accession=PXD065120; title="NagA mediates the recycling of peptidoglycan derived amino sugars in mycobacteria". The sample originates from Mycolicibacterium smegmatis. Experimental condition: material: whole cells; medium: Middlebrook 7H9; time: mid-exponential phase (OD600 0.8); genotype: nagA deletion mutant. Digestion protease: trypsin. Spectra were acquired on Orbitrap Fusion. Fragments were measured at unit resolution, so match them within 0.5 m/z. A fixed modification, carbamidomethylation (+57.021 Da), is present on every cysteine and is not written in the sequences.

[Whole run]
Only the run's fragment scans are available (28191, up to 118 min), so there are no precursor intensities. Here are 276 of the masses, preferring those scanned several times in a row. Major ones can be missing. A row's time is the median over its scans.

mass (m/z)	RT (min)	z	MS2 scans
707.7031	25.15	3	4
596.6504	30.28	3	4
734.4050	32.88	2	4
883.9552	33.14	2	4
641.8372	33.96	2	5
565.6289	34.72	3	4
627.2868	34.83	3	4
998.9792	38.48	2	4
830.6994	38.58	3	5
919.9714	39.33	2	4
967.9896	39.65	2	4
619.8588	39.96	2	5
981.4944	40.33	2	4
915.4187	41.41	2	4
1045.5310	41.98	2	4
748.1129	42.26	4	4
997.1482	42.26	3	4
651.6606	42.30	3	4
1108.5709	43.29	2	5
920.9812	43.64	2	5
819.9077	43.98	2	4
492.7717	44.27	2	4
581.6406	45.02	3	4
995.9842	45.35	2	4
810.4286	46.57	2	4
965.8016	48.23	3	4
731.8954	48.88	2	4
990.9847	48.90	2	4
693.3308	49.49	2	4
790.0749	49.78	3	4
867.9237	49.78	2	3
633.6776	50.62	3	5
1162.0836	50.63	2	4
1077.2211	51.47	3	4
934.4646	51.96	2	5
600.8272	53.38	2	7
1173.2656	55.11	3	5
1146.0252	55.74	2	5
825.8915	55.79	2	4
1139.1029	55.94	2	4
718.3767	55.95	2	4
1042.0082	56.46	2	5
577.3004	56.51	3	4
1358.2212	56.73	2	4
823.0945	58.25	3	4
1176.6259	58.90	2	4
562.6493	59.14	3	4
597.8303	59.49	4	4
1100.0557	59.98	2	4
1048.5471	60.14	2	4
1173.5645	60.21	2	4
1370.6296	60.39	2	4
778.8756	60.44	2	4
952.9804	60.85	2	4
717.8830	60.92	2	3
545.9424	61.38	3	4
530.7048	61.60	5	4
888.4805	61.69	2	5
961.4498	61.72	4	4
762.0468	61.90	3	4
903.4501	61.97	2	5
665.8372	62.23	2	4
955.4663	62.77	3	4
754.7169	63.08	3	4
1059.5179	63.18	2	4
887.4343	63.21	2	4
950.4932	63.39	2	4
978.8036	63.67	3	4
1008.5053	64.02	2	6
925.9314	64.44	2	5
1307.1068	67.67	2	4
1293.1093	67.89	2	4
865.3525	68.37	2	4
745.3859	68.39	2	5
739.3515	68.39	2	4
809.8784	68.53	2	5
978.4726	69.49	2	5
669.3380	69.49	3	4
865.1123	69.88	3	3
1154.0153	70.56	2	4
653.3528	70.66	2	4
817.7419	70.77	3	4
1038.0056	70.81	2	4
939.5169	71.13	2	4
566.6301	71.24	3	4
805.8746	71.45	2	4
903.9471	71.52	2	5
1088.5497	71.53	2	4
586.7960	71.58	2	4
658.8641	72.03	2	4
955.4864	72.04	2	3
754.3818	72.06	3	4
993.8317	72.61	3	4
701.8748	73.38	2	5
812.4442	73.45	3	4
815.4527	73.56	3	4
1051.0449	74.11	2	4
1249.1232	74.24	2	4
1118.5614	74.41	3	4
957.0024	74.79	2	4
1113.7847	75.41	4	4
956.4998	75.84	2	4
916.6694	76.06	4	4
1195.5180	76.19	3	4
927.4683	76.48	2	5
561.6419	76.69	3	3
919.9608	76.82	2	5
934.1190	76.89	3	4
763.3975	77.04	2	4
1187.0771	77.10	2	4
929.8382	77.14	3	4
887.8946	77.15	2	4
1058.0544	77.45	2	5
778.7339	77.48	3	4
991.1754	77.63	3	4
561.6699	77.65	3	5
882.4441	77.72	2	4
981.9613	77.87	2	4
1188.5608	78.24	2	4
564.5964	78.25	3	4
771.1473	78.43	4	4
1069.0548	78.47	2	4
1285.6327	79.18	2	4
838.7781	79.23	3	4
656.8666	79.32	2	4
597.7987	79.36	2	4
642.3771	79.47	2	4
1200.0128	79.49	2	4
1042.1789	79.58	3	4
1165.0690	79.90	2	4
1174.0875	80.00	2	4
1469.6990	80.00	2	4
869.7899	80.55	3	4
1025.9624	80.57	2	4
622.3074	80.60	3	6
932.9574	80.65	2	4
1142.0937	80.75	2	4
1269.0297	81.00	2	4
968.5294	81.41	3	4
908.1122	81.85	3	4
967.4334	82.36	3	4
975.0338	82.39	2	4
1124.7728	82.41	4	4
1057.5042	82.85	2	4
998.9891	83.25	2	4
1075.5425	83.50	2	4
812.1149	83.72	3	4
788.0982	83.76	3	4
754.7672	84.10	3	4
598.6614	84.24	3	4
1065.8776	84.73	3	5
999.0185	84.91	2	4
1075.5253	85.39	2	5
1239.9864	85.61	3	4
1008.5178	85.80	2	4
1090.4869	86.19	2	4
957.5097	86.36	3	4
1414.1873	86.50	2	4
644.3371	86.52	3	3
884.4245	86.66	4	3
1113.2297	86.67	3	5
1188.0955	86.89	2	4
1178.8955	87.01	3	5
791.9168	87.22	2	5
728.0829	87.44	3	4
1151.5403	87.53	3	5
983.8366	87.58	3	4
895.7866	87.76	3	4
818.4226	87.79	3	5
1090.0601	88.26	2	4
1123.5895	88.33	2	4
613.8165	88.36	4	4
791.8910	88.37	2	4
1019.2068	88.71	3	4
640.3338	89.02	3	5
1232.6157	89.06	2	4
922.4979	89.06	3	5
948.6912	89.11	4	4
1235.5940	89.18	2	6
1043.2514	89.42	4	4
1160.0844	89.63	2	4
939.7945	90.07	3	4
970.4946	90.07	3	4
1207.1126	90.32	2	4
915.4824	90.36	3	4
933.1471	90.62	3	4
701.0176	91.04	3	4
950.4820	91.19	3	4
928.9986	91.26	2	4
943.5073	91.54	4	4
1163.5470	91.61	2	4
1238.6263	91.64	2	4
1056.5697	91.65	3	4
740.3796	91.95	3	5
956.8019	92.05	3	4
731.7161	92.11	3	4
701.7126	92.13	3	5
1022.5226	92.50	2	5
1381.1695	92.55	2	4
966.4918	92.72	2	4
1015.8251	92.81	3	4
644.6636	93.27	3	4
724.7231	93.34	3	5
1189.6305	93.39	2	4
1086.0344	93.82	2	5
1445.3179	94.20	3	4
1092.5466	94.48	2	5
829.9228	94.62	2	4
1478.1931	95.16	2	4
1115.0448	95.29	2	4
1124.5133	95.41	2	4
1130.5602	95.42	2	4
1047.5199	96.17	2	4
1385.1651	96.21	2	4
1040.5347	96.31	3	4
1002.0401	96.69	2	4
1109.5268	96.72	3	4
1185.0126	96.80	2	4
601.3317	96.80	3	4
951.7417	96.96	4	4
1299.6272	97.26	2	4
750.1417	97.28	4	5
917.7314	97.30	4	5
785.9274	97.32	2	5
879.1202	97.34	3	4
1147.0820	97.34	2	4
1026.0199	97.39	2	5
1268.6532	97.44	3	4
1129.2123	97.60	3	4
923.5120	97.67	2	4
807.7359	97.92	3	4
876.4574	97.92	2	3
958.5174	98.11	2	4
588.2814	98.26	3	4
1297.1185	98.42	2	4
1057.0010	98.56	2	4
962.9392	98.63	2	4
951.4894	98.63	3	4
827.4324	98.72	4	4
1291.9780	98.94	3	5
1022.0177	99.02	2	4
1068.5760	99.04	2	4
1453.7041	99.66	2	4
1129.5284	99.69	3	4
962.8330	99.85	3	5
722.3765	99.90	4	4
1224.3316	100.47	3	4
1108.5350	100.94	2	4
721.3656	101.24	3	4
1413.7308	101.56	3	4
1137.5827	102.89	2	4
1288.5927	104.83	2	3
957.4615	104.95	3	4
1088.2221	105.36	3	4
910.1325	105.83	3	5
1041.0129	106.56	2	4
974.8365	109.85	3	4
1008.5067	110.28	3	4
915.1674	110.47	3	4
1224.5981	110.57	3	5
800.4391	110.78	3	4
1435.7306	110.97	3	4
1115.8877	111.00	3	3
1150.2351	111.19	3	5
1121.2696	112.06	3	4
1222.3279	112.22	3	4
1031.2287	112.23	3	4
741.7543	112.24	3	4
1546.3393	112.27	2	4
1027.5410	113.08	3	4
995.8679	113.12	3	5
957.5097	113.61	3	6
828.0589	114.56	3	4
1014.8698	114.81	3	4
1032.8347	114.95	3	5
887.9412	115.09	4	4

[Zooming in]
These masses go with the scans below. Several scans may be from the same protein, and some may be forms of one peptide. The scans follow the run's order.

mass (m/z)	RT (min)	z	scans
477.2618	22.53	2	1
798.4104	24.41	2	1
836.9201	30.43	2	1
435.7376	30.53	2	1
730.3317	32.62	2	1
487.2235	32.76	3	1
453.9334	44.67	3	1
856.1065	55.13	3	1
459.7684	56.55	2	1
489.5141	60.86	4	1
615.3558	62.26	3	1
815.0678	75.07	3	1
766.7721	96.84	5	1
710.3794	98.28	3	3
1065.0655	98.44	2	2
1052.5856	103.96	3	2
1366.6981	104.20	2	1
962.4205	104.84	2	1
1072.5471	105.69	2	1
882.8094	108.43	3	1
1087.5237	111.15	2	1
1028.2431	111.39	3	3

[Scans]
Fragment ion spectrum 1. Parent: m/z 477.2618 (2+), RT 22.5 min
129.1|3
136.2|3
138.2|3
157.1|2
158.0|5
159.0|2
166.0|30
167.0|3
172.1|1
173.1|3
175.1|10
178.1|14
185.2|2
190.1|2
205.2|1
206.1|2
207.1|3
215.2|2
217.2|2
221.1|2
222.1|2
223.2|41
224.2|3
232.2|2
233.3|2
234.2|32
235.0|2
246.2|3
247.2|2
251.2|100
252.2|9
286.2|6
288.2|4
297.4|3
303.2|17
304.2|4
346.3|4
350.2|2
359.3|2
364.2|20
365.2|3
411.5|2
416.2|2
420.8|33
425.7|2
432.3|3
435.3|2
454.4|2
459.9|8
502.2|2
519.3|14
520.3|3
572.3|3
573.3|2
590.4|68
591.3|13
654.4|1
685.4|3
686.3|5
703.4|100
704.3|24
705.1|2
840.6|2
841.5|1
Ion assignments:
158.0 y1-NH3
175.1 y1
215.2 y2-NH3
223.2 a2
232.2 y2
251.2 b2
286.2 y3-NH3
303.2 y3
346.3 b3-H2O
364.2 b3
365.2 b3 13C
420.8 y8^2
432.3 y4
435.3 b4
519.3 y5
520.3 y5 13C
572.3 y6-H2O
590.4 y6
591.3 y6 13C
685.4 y7-H2O
686.3 y7-NH3
703.4 y7
840.6 y8
841.5 y8 13C
Peptide: LHLASEAGR - 99%

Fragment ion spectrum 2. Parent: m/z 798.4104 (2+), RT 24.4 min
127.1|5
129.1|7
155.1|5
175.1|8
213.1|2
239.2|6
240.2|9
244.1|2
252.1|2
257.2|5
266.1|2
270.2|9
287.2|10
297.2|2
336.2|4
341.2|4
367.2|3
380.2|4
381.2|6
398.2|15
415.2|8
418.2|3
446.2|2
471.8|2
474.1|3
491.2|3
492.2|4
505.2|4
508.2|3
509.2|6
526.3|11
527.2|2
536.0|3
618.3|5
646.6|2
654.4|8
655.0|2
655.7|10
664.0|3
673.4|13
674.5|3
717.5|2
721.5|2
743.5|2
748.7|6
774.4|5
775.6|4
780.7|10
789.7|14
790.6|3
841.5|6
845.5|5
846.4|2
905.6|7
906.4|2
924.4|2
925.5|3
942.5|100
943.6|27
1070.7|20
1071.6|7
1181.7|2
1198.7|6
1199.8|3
Ion assignments:
127.1 a2
155.1 b2
175.1 y1
252.1 b3-H2O
270.2 b3
287.2 y2-NH3
380.2 b4-H2O
381.2 b4-NH3
398.2 b4
418.2 y4
505.2 y5
508.2 b5-H2O
509.2 b5-NH3
526.3 b5
527.2 b5 13C
536.0 y11^2
618.3 y6
654.4 b6
664.0 y13^2
717.5 y7
721.5 y14^2
774.4 y8
789.7 prec-H2O^2
845.5 y9
846.4 y9 13C
924.4 y10-H2O
925.5 y10-NH3
942.5 y10
943.6 y10 13C
1070.7 y11
1071.6 y11 13C
1181.7 y12-NH3
1198.7 y12
1199.8 y12 13C
Peptide: GPDQQKPAGVLSGGER - 99%

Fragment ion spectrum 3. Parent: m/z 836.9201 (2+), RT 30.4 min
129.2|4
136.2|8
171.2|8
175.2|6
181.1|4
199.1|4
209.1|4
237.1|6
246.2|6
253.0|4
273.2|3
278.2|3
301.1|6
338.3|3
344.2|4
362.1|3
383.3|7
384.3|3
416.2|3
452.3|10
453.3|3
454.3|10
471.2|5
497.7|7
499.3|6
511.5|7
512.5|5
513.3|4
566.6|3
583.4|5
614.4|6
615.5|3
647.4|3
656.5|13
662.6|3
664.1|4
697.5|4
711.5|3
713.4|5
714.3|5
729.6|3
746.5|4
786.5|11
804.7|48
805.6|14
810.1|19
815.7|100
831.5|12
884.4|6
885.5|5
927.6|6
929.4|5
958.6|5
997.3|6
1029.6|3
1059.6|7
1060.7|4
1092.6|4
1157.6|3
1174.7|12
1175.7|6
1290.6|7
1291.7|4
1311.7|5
Ion assignments:
129.2 y1-H2O
136.2 Y immonium
171.2 a2
181.1 b2-H2O
199.1 b2
246.2 y2
344.2 b3-H2O
362.1 b3
383.3 y3
454.3 y4
499.3 b4
583.4 y5
614.4 b5
615.5 b5 13C
656.5 y11^2
697.5 b6-H2O
746.5 y6
786.5 y13^2
927.6 b8
958.6 y8
1059.6 y9
1060.7 y9 13C
1157.6 y10-NH3
1174.7 y10
1175.7 y10 13C
1290.6 b11
1291.7 b11 13C
1311.7 y11
Peptide: TPYHDTVIYEAHVK - 99%

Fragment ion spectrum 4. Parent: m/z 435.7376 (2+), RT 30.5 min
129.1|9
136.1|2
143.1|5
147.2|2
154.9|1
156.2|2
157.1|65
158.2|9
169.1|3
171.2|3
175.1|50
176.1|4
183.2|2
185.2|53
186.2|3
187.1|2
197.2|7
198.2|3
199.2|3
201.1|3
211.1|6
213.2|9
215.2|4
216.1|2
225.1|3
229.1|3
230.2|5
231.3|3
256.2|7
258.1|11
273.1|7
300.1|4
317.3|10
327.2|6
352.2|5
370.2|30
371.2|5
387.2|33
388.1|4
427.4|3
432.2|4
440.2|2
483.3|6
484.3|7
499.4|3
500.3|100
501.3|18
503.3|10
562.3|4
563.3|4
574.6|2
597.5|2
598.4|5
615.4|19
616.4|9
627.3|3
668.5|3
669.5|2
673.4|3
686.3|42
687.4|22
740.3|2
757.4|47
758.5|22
Ion assignments:
157.1 a2 or y1-H2O
175.1 y1
185.2 b2
256.2 b3
273.1 y2-NH3
370.2 y3-NH3 or y7-H2O^2
371.2 b4
387.2 y3
388.1 y3 13C
483.3 y4-NH3
484.3 b5
500.3 y4
501.3 y4 13C
563.3 b6-H2O
598.4 y5-NH3
615.4 y5
616.4 y5 13C
686.3 y6
687.4 y6 13C
757.4 y7
758.5 y7 13C
Peptide: IAADLPDR - 99%

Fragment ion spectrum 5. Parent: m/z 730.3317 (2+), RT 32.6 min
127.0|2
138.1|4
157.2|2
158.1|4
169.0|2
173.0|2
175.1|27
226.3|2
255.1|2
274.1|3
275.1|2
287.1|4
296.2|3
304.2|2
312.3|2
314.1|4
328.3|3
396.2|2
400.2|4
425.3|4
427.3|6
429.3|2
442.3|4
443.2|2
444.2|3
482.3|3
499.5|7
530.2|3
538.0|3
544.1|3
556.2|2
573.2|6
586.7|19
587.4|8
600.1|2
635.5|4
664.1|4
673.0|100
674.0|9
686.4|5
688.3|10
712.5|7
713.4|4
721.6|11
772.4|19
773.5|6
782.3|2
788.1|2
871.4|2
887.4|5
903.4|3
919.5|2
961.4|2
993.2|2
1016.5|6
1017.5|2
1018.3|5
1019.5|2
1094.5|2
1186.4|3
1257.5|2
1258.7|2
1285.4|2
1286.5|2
Ion assignments:
158.1 y1-NH3
173.0 b2
175.1 y1
274.1 y2
425.3 y4-NH3
427.3 b4-NH3
442.3 y4
444.2 b4
482.3 y5-NH3
556.2 b5-NH3
573.2 b5
586.7 y10^2
673.0 y12^2
688.3 b6
721.6 prec-H2O^2
772.4 y7
773.5 y7 13C
887.4 y8
961.4 b8
1016.5 y9
1017.5 y9 13C
1018.3 b9
1019.5 b9 13C
1186.4 b11
Peptide: DGDREDWSGPAVR - 99%

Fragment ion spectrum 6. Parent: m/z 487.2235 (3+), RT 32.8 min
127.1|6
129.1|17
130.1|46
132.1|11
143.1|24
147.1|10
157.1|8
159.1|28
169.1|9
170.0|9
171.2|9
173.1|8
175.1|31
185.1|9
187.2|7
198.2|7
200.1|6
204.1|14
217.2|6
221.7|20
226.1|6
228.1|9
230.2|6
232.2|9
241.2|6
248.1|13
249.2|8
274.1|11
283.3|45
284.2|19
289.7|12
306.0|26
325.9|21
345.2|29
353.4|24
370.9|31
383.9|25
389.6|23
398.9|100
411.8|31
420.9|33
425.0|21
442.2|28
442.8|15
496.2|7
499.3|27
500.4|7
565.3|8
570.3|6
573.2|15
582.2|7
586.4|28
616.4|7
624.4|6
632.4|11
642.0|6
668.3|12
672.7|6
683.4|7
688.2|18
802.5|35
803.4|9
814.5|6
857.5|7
The same neutral mass as scan 5, at another charge and at about the same time. Shared peaks include scan 5's b5, b6, y1, y2 and y4.
Ion assignments:
157.1 y1-H2O
159.1 W immonium
173.1 b2 or y3^2
175.1 y1
221.7 y4^2
274.1 y2
345.2 y3
442.2 y4
499.3 y5
500.4 y5 13C
573.2 b5
586.4 y6
688.2 b6
Peptide: DGDREDWSGPAVR - 99%

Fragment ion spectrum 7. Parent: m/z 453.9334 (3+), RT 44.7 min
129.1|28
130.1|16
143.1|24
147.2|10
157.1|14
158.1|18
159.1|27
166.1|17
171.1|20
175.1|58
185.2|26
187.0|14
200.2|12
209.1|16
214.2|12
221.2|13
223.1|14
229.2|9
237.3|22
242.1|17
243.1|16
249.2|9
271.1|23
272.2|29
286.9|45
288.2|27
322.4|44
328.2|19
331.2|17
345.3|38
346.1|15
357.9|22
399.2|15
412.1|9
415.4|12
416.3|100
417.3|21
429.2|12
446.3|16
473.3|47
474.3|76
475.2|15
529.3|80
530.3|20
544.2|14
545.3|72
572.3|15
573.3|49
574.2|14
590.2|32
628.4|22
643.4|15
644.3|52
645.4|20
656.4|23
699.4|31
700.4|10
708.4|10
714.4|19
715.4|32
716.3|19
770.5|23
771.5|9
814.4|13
Ion assignments:
157.1 y1-H2O
158.1 y1-NH3
175.1 y1
271.1 y2-NH3
288.2 y2
322.4 b6-H2O^2
328.2 y3-NH3
331.2 b6^2
345.3 y3
399.2 y4-NH3
416.3 y4
417.3 y4 13C
473.3 b9^2 or b4-H2O
529.3 y5
530.3 y5 13C
572.3 b5-H2O
573.3 b5-NH3
574.2 b5-NH3 13C
590.2 b5
628.4 y6
699.4 y7
700.4 y7 13C
714.4 b7-H2O
770.5 y8
771.5 y8 13C
Peptide: QPQHVAAVLAGLR - 99%

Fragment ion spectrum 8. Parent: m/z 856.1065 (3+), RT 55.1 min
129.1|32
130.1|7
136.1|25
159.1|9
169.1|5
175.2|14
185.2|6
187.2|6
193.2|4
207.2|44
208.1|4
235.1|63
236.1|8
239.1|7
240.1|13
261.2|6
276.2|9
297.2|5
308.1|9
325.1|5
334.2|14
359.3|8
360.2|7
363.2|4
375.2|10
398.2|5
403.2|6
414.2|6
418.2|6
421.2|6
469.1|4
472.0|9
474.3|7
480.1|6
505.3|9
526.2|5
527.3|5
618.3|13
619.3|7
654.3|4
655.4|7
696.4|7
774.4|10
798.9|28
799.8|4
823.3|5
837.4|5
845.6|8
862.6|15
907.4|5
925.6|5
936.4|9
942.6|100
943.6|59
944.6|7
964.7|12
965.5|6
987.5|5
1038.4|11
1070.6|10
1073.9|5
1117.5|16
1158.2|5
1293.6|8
Compared with scan 2, this peptide measures about 970.49 Da heavier. Shared peaks include that scan's y1, y4, y5, y6, y8, y9, y10 and y11.
Ion assignments:
136.1 Y immonium
175.2 y1
207.2 a2
235.1 b2
334.2 b3
359.3 y7^2
403.2 b4-H2O
418.2 y4
421.2 b4
472.0 y10^2
474.3 b5-H2O
505.3 y5
618.3 y6
619.3 y6 13C
696.4 b7
774.4 y8
798.9 y16^2
845.6 y9
862.6 y17^2
936.4 y18^2
942.6 y10
943.6 y10 13C
964.7 y19^2
1038.4 y20^2
1070.6 y11
1117.5 y22^2
Peptide: AYVSAFGFKGPDQQKPAGVLSGGER - 99%

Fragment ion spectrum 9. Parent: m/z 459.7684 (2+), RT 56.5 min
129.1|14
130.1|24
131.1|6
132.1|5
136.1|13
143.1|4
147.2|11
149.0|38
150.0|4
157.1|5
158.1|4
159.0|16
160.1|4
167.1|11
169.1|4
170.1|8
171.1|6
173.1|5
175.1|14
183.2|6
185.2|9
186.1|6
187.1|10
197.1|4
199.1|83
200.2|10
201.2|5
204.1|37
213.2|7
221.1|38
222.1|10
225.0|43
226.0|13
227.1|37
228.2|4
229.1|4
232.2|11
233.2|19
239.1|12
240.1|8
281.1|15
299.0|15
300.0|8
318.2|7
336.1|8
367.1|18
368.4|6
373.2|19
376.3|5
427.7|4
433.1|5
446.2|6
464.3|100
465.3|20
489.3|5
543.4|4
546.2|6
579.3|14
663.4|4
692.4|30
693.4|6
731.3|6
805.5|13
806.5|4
Ion assignments:
129.1 y1-H2O
130.1 y1-NH3
136.1 Y immonium
147.2 y1
187.1 y2-NH3
199.1 a2
204.1 y2
227.1 b2
367.1 y3
446.2 y4-H2O
464.3 y4
465.3 y4 13C
579.3 y5
692.4 y6
693.4 y6 13C
805.5 y7
806.5 y7 13C
Peptide: LLLDPYGK - 99%

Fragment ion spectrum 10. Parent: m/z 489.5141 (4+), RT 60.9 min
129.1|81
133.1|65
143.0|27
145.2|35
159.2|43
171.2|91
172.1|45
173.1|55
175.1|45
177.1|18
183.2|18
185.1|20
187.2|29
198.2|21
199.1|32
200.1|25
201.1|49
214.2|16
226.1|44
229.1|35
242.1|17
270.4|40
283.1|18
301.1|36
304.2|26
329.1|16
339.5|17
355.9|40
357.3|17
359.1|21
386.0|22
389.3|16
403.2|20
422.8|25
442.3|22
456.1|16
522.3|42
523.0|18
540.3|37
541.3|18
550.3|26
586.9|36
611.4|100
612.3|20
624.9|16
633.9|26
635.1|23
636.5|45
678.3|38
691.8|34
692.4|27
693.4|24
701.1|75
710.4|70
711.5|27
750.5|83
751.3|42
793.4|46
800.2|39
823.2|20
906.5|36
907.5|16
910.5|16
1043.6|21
Ion assignments:
171.2 b2
175.1 y1
214.2 y2-H2O
329.1 y3-NH3
357.3 b4
522.3 y9^2
550.3 y5
586.9 y10^2
636.5 y11^2
678.3 y6
701.1 y12^2
750.5 y13^2
793.4 y7
800.2 y14^2
906.5 y8
907.5 y8 13C
1043.6 y9
Peptide: LGSVVVEVEHLDKGFNGR - 99%

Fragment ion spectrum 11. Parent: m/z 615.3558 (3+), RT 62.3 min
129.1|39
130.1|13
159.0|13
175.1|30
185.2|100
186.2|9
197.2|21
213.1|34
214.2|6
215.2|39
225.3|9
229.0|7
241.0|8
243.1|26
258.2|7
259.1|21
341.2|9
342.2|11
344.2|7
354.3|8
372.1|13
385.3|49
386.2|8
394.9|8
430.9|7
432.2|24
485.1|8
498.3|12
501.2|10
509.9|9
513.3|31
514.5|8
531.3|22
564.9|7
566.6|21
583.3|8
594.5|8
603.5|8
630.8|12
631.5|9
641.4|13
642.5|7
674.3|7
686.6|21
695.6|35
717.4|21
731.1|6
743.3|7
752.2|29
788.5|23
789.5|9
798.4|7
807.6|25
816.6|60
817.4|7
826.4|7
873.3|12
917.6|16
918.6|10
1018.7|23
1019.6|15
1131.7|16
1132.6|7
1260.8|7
Ion assignments:
175.1 y1
185.2 a2
213.1 b2
342.2 b3
385.3 y3
386.2 y3 13C
394.9 y6^2
509.9 y8^2
513.3 y4
514.5 y4 13C
566.6 y9^2
630.8 y10^2
641.4 y5
686.6 y11-H2O^2
695.6 y11^2
752.2 y12^2
788.5 y6
789.5 y6 13C
807.6 y13-H2O^2
816.6 y13^2
826.4 b7
873.3 y14^2
917.6 y7
918.6 y7 13C
1018.7 y8
1019.6 y8 13C
1131.7 y9
1132.6 y9 13C
1260.8 y10
Peptide: VIEIEELTEFKKPIR - 99%

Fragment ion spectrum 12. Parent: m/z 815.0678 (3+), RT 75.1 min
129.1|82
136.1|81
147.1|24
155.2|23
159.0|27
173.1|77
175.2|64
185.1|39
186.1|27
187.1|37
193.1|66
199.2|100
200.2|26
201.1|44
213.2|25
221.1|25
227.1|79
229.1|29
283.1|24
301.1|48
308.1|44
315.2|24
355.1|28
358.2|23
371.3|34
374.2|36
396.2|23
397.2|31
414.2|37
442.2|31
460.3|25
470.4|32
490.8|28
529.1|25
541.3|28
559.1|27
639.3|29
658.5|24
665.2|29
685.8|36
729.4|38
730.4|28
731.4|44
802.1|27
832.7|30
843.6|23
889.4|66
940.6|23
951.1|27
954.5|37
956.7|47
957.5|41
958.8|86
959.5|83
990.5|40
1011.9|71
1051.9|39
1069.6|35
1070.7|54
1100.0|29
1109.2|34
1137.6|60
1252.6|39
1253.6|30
Ion assignments:
136.1 Y immonium
175.2 y1
199.2 a2
227.1 b2
229.1 y2-NH3
731.4 y7
889.4 y9
958.8 y17^2
990.5 y10
1051.9 y19^2
1109.2 y20^2
1137.6 y11
1252.6 y12
1253.6 y12 13C
Peptide: LLDGQPEFYKDFTGTGNSLNAR - 90%

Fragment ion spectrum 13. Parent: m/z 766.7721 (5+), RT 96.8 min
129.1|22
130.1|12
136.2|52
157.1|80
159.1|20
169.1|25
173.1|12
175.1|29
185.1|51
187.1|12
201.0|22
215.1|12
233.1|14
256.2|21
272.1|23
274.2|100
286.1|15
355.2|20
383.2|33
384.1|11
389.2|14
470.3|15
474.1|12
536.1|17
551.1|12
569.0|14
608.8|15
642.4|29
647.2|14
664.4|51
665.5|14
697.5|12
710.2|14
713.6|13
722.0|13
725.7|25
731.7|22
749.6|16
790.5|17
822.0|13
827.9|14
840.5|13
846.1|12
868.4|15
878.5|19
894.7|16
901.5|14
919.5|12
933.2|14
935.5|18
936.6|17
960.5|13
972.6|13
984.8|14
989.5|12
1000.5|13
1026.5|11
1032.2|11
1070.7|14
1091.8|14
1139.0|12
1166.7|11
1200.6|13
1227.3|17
Ion assignments:
136.2 Y immonium
157.1 a2 or y1-H2O
175.1 y1
185.1 b2
256.2 y2-H2O
272.1 b3
274.2 y2
383.2 y7^2
389.2 y3
664.4 y6
665.5 y6 13C
878.5 y8
935.5 y17^2
1227.3 y22^2
Peptide: AISPAVDVTNYVM[Oxidation]LEFGHPM[Oxidation]HAHDSSLITGAFDVR - 90%

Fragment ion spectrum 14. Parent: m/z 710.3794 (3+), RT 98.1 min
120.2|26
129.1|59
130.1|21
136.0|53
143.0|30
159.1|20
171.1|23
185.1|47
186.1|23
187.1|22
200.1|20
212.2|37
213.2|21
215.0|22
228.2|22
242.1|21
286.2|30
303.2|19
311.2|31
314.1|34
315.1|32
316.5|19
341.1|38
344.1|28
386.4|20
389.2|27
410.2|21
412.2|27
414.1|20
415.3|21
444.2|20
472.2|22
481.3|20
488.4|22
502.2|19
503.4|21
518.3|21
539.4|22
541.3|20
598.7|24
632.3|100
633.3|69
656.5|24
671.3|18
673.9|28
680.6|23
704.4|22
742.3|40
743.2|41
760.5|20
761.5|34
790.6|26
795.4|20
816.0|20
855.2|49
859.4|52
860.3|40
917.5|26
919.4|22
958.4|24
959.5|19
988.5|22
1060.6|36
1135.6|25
Ion assignments:
120.2 F immonium
129.1 b2
200.1 b3
414.1 b5
518.3 y5-NH3
632.3 y6
704.4 prec-H2O^3
760.5 y7
859.4 y8
958.4 y9
Peptide: GAADVALFGIQQVVQPTDATK - 90%

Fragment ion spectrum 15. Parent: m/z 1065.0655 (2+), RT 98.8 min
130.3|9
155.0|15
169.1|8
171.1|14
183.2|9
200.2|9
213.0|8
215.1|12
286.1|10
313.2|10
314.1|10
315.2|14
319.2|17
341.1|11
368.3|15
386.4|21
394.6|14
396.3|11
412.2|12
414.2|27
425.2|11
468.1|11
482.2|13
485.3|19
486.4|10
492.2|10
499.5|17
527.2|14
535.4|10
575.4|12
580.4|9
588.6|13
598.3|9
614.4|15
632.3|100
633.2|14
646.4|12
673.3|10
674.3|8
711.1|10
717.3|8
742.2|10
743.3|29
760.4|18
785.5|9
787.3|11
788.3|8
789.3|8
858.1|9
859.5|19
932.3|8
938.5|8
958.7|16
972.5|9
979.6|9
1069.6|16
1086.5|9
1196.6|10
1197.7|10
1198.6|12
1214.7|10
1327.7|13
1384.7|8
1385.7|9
The same neutral mass as scan 14, at another charge. Recurring here: scan 14's b3, b5, y6, y7, y8 and y9.
Ion assignments:
200.2 b3
315.2 b4
319.2 y3
396.3 b5-H2O
414.2 b5
485.3 b6
535.4 y5
580.4 b7-H2O
598.3 b7
614.4 y6-H2O
632.3 y6
633.2 y6 13C
717.3 a8
760.4 y7
859.5 y8
958.7 y9
1069.6 y10-NH3
1086.5 y10
1214.7 y11
1327.7 y12
1384.7 y13
Peptide: GAADVALFGIQQVVQPTDATK - 99%

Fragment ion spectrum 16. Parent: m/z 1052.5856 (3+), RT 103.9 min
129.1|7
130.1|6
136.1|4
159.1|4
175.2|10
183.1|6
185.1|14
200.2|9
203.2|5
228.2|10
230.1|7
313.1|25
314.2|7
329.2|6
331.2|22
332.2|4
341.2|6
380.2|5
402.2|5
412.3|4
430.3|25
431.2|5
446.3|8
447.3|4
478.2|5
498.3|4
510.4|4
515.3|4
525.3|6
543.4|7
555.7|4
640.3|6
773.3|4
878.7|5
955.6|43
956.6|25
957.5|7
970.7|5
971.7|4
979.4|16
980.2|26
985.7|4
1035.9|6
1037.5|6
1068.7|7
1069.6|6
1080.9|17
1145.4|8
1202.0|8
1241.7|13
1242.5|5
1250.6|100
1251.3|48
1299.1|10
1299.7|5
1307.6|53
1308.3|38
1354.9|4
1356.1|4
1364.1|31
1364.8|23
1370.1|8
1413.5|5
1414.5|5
Ion assignments:
175.2 y1
185.1 b2-H2O
203.2 b2
313.1 b3-H2O
331.2 b3
412.3 b4-H2O
430.3 b4
431.2 b4 13C
446.3 y4
515.3 a5
525.3 b5-H2O
543.4 b5
640.3 b6-NH3
955.6 y9
956.6 y9 13C
970.7 y18-H2O^2
1068.7 y10
1080.9 y20^2
1145.4 y21^2
1202.0 y22^2
1241.7 y23-NH3^2 or y23-H2O^2
1250.6 y23^2
1307.6 y24^2
1364.1 y25^2
1413.5 y26^2
Peptide: TTQVLNPLESDRPHLATTLLPGLLEALSR - 99%

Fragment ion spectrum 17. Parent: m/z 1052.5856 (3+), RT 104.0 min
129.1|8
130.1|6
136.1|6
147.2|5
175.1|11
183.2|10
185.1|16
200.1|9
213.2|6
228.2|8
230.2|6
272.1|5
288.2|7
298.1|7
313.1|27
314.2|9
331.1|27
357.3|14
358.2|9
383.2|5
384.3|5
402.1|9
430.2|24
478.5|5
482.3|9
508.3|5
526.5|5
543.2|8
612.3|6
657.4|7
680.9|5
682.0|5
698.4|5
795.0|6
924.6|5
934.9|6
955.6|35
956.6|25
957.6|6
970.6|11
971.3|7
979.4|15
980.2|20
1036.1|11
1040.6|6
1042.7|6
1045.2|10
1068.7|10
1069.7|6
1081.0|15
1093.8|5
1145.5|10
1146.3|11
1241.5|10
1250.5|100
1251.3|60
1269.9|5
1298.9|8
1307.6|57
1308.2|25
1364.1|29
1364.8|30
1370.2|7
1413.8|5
Same precursor as scan 16 and at about the same time. The peaks in common include scan 16's y1, y9, y10, y20^2, y21^2, y23^2, y24^2 and y25^2.
Ion assignments:
175.1 y1
185.1 b2-H2O
288.2 y5^2
313.1 b3-H2O
331.1 b3
357.3 y3-H2O
402.1 a4
430.2 b4
478.5 y9^2
543.2 b5
657.4 b6
795.0 b14^2
955.6 y9
956.6 y9 13C
970.6 y18-H2O^2
1068.7 y10
1069.7 y10 13C
1081.0 y20^2
1145.5 y21^2
1250.5 y23^2
1307.6 y24^2
1364.1 y25^2
Peptide: TTQVLNPLESDRPHLATTLLPGLLEALSR - 90%

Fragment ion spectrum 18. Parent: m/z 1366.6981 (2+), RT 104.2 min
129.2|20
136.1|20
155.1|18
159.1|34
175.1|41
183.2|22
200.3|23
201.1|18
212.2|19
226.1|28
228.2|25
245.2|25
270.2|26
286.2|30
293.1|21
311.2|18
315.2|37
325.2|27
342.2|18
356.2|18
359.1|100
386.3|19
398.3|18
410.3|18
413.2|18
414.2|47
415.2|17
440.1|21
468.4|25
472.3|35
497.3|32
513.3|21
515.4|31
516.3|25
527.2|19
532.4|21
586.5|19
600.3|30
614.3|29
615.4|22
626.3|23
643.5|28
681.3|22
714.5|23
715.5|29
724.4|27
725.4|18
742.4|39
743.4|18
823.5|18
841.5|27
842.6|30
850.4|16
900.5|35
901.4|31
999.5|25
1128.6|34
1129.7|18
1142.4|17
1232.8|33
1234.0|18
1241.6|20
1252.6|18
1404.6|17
Ion assignments:
136.1 Y immonium
159.1 W immonium
175.1 y1
212.2 b2-H2O
245.2 y2-NH3
311.2 b3-H2O
342.2 y3-NH3
359.1 y3
472.3 y4
497.3 b4-H2O
515.4 b4
626.3 b5-NH3
643.5 b5
714.5 a6
715.5 y6
724.4 b6-H2O
742.4 b6
743.4 b6 13C
823.5 b7-H2O
841.5 b7
900.5 y8
999.5 y9
1128.6 y10
1129.7 y10 13C
1241.6 y11
Peptide: KTVWQVVSDGLDYIEVGQNEIPSR - 99%

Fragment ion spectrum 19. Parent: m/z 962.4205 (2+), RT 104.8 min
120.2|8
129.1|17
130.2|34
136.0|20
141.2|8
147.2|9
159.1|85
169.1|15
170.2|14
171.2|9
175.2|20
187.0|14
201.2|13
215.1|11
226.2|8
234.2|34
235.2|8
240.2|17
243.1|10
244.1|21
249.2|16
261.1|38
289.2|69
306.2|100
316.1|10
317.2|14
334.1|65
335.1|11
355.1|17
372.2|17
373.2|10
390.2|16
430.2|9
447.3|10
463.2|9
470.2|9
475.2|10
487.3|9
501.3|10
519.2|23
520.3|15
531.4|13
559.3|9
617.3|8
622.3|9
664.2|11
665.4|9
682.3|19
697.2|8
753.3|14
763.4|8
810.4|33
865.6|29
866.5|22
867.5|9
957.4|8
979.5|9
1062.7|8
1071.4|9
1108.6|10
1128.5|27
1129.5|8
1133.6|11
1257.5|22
Ion assignments:
120.2 F immonium
129.1 y1-H2O
136.0 Y immonium
147.2 y1
243.1 y2-H2O
244.1 y2-NH3
261.1 y2
306.2 a2
316.1 b2-H2O
334.1 b2
372.2 y3-H2O
390.2 y3
519.2 y4
682.3 y5
753.3 y6
810.4 y7
957.4 y8
1071.4 y9
1128.5 y10
1129.5 y10 13C
1257.5 y11
Peptide: WFWFEGNFGAYEENK - 99%

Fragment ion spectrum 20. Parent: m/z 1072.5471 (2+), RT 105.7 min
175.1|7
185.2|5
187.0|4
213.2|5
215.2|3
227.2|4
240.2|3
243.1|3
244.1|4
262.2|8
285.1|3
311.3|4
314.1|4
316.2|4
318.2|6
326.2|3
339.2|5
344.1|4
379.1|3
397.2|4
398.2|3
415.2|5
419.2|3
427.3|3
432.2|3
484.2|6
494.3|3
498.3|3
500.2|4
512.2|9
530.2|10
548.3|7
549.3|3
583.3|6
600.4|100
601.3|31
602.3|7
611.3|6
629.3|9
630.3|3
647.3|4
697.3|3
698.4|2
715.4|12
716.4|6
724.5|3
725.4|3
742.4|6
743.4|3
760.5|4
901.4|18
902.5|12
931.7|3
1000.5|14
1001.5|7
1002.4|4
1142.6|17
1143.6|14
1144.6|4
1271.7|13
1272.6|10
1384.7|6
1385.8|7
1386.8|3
Ion assignments:
175.1 y1
213.2 b2-H2O
244.1 y2-H2O
262.2 y2
314.1 b3-H2O
344.1 y3-NH3
432.2 y4
530.2 b5-H2O
548.3 b5
549.3 b5 13C
583.3 y6-NH3
600.4 y6
601.3 y6 13C
629.3 b6-H2O
647.3 b6
697.3 y7-H2O
715.4 y7
716.4 y7 13C
742.4 b7-H2O
760.5 b7
901.4 y8
902.5 y8 13C
1000.5 y9
1001.5 y9 13C
1142.6 y11
1143.6 y11 13C
1144.6 b11
1271.7 y12
1272.6 y12 13C
1384.7 y13
Peptide: ETTTDVLLEAAVWDPAAVSR - 99%

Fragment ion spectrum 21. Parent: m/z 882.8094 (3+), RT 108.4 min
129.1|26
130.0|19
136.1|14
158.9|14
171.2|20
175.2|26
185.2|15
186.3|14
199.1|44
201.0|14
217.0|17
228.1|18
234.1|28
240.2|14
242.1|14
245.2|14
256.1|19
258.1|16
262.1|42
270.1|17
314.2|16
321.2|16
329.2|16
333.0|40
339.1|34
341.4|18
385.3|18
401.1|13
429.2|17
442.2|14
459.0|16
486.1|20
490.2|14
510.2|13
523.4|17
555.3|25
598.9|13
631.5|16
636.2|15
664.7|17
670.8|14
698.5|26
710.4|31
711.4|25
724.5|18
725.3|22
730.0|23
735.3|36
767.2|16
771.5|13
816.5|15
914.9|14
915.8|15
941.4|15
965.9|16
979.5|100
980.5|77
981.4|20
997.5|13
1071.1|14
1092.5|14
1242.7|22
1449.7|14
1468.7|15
Ion assignments:
175.2 y1
234.1 a2
262.1 y2 or b2
333.0 b3
710.4 y6
725.3 y14^2
816.5 b8
965.9 y19^2
979.5 y9
980.5 y9 13C
997.5 b10-NH3
1092.5 y10
Peptide: NFAVGDLVVVALPGTTLPGDFTISSR - 90%

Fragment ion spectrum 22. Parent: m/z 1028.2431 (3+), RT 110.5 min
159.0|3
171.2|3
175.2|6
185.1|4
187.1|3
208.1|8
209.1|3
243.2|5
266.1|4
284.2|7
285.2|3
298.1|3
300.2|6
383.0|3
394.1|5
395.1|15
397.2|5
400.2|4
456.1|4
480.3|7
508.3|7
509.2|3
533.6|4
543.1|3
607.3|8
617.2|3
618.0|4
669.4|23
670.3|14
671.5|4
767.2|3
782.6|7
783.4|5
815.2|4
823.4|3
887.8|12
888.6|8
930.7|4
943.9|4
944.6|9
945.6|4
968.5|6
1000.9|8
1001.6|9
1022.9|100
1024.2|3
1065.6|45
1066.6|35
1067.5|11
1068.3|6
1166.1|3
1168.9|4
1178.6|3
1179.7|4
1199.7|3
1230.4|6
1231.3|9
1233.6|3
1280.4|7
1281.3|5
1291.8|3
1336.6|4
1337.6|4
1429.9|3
Ion assignments:
175.2 y1
208.1 b2-H2O
394.1 b4-H2O
395.1 b4-NH3
400.2 y4
508.3 b5-NH3
607.3 b6-NH3
669.4 y7
782.6 y8
887.8 b16-H2O^2
968.5 y10
1065.6 y11
1066.6 y11 13C
1230.4 y23^2
1233.6 b11-NH3
1291.8 y13
Peptide: QPADLVEEVLRLEGLEIIPSVLPTAPAGR - 90%

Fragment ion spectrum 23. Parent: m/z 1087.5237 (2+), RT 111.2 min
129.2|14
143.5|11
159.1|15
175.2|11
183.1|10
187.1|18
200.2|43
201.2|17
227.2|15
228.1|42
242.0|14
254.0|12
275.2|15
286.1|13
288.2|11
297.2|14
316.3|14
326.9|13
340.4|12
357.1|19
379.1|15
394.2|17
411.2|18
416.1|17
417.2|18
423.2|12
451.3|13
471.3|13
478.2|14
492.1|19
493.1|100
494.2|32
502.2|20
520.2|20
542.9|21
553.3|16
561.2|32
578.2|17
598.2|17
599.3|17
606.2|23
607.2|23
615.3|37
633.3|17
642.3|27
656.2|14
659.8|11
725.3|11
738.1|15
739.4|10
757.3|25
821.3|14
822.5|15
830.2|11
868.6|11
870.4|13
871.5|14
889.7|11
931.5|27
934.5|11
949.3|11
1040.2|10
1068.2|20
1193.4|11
Ion assignments:
129.2 b2
159.1 W immonium
175.2 y1
200.2 b3
288.2 y2
297.2 b4
394.2 b5-H2O
417.2 y3-H2O
598.2 b6
Peptide: AGAPDWDVTPEELEQTFIR - 90%

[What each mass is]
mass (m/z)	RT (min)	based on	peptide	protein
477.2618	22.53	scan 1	LHLASEAGR	pheT
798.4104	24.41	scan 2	GPDQQKPAGVLSGGER	ettA
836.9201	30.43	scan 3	TPYHDTVIYEAHVK	glgX
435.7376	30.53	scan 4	IAADLPDR	pheT
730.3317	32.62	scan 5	DGDREDWSGPAVR	pheT
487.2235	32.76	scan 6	DGDREDWSGPAVR	pheT
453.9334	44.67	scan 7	QPQHVAAVLAGLR	pheT
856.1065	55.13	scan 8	AYVSAFGFKGPDQQKPAGVLSGGER	ettA
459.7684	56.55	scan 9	LLLDPYGK	glgX
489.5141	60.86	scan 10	LGSVVVEVEHLDKGFNGR	ettA
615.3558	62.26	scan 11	VIEIEELTEFKKPIR	pheT
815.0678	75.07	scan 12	LLDGQPEFYKDFTGTGNSLNAR	glgX
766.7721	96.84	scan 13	AISPAVDVTNYVM[Oxidation]LEFGHPM[Oxidation]HAHDSSLITGAFDVR	pheT
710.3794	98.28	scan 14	GAADVALFGIQQVVQPTDATK	pheT
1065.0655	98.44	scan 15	GAADVALFGIQQVVQPTDATK	pheT
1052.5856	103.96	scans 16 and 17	TTQVLNPLESDRPHLATTLLPGLLEALSR	pheT
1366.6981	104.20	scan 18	KTVWQVVSDGLDYIEVGQNEIPSR	ettA
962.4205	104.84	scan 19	WFWFEGNFGAYEENK	ettA
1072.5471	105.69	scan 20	ETTTDVLLEAAVWDPAAVSR	pheT
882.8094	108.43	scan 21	NFAVGDLVVVALPGTTLPGDFTISSR	pheT
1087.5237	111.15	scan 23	AGAPDWDVTPEELEQTFIR	pheT
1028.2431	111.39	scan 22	QPADLVEEVLRLEGLEIIPSVLPTAPAGR	pheT

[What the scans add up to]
- Scans 1, 4, 5, 6, 7, 11, 13, 14, 15, 16, 17, 20, 21, 22 and 23: 12 peptides of Phenylalanine--tRNA ligase beta subunit (pheT, I7G3K9). These scans cover residues 14-32, 55-69, 93-118, 256-290, 337-356, 361-369, 408-428, 471-499, 548-576, 581-601 and 627-639 of its 832 residues.
- Scans 2, 8, 10, 18 and 19: 5 peptides of Energy-dependent translational throttle protein EttA (ettA, I7FI28). These scans cover residues 316-333, 399-447 and 521-535 of its 557 residues.
- Scans 3, 9 and 12: 3 peptides of Glycogen debranching enzyme GlgX (glgX, A0QX62). These scans cover residues 102-109, 165-178 and 311-332 of its 718 residues.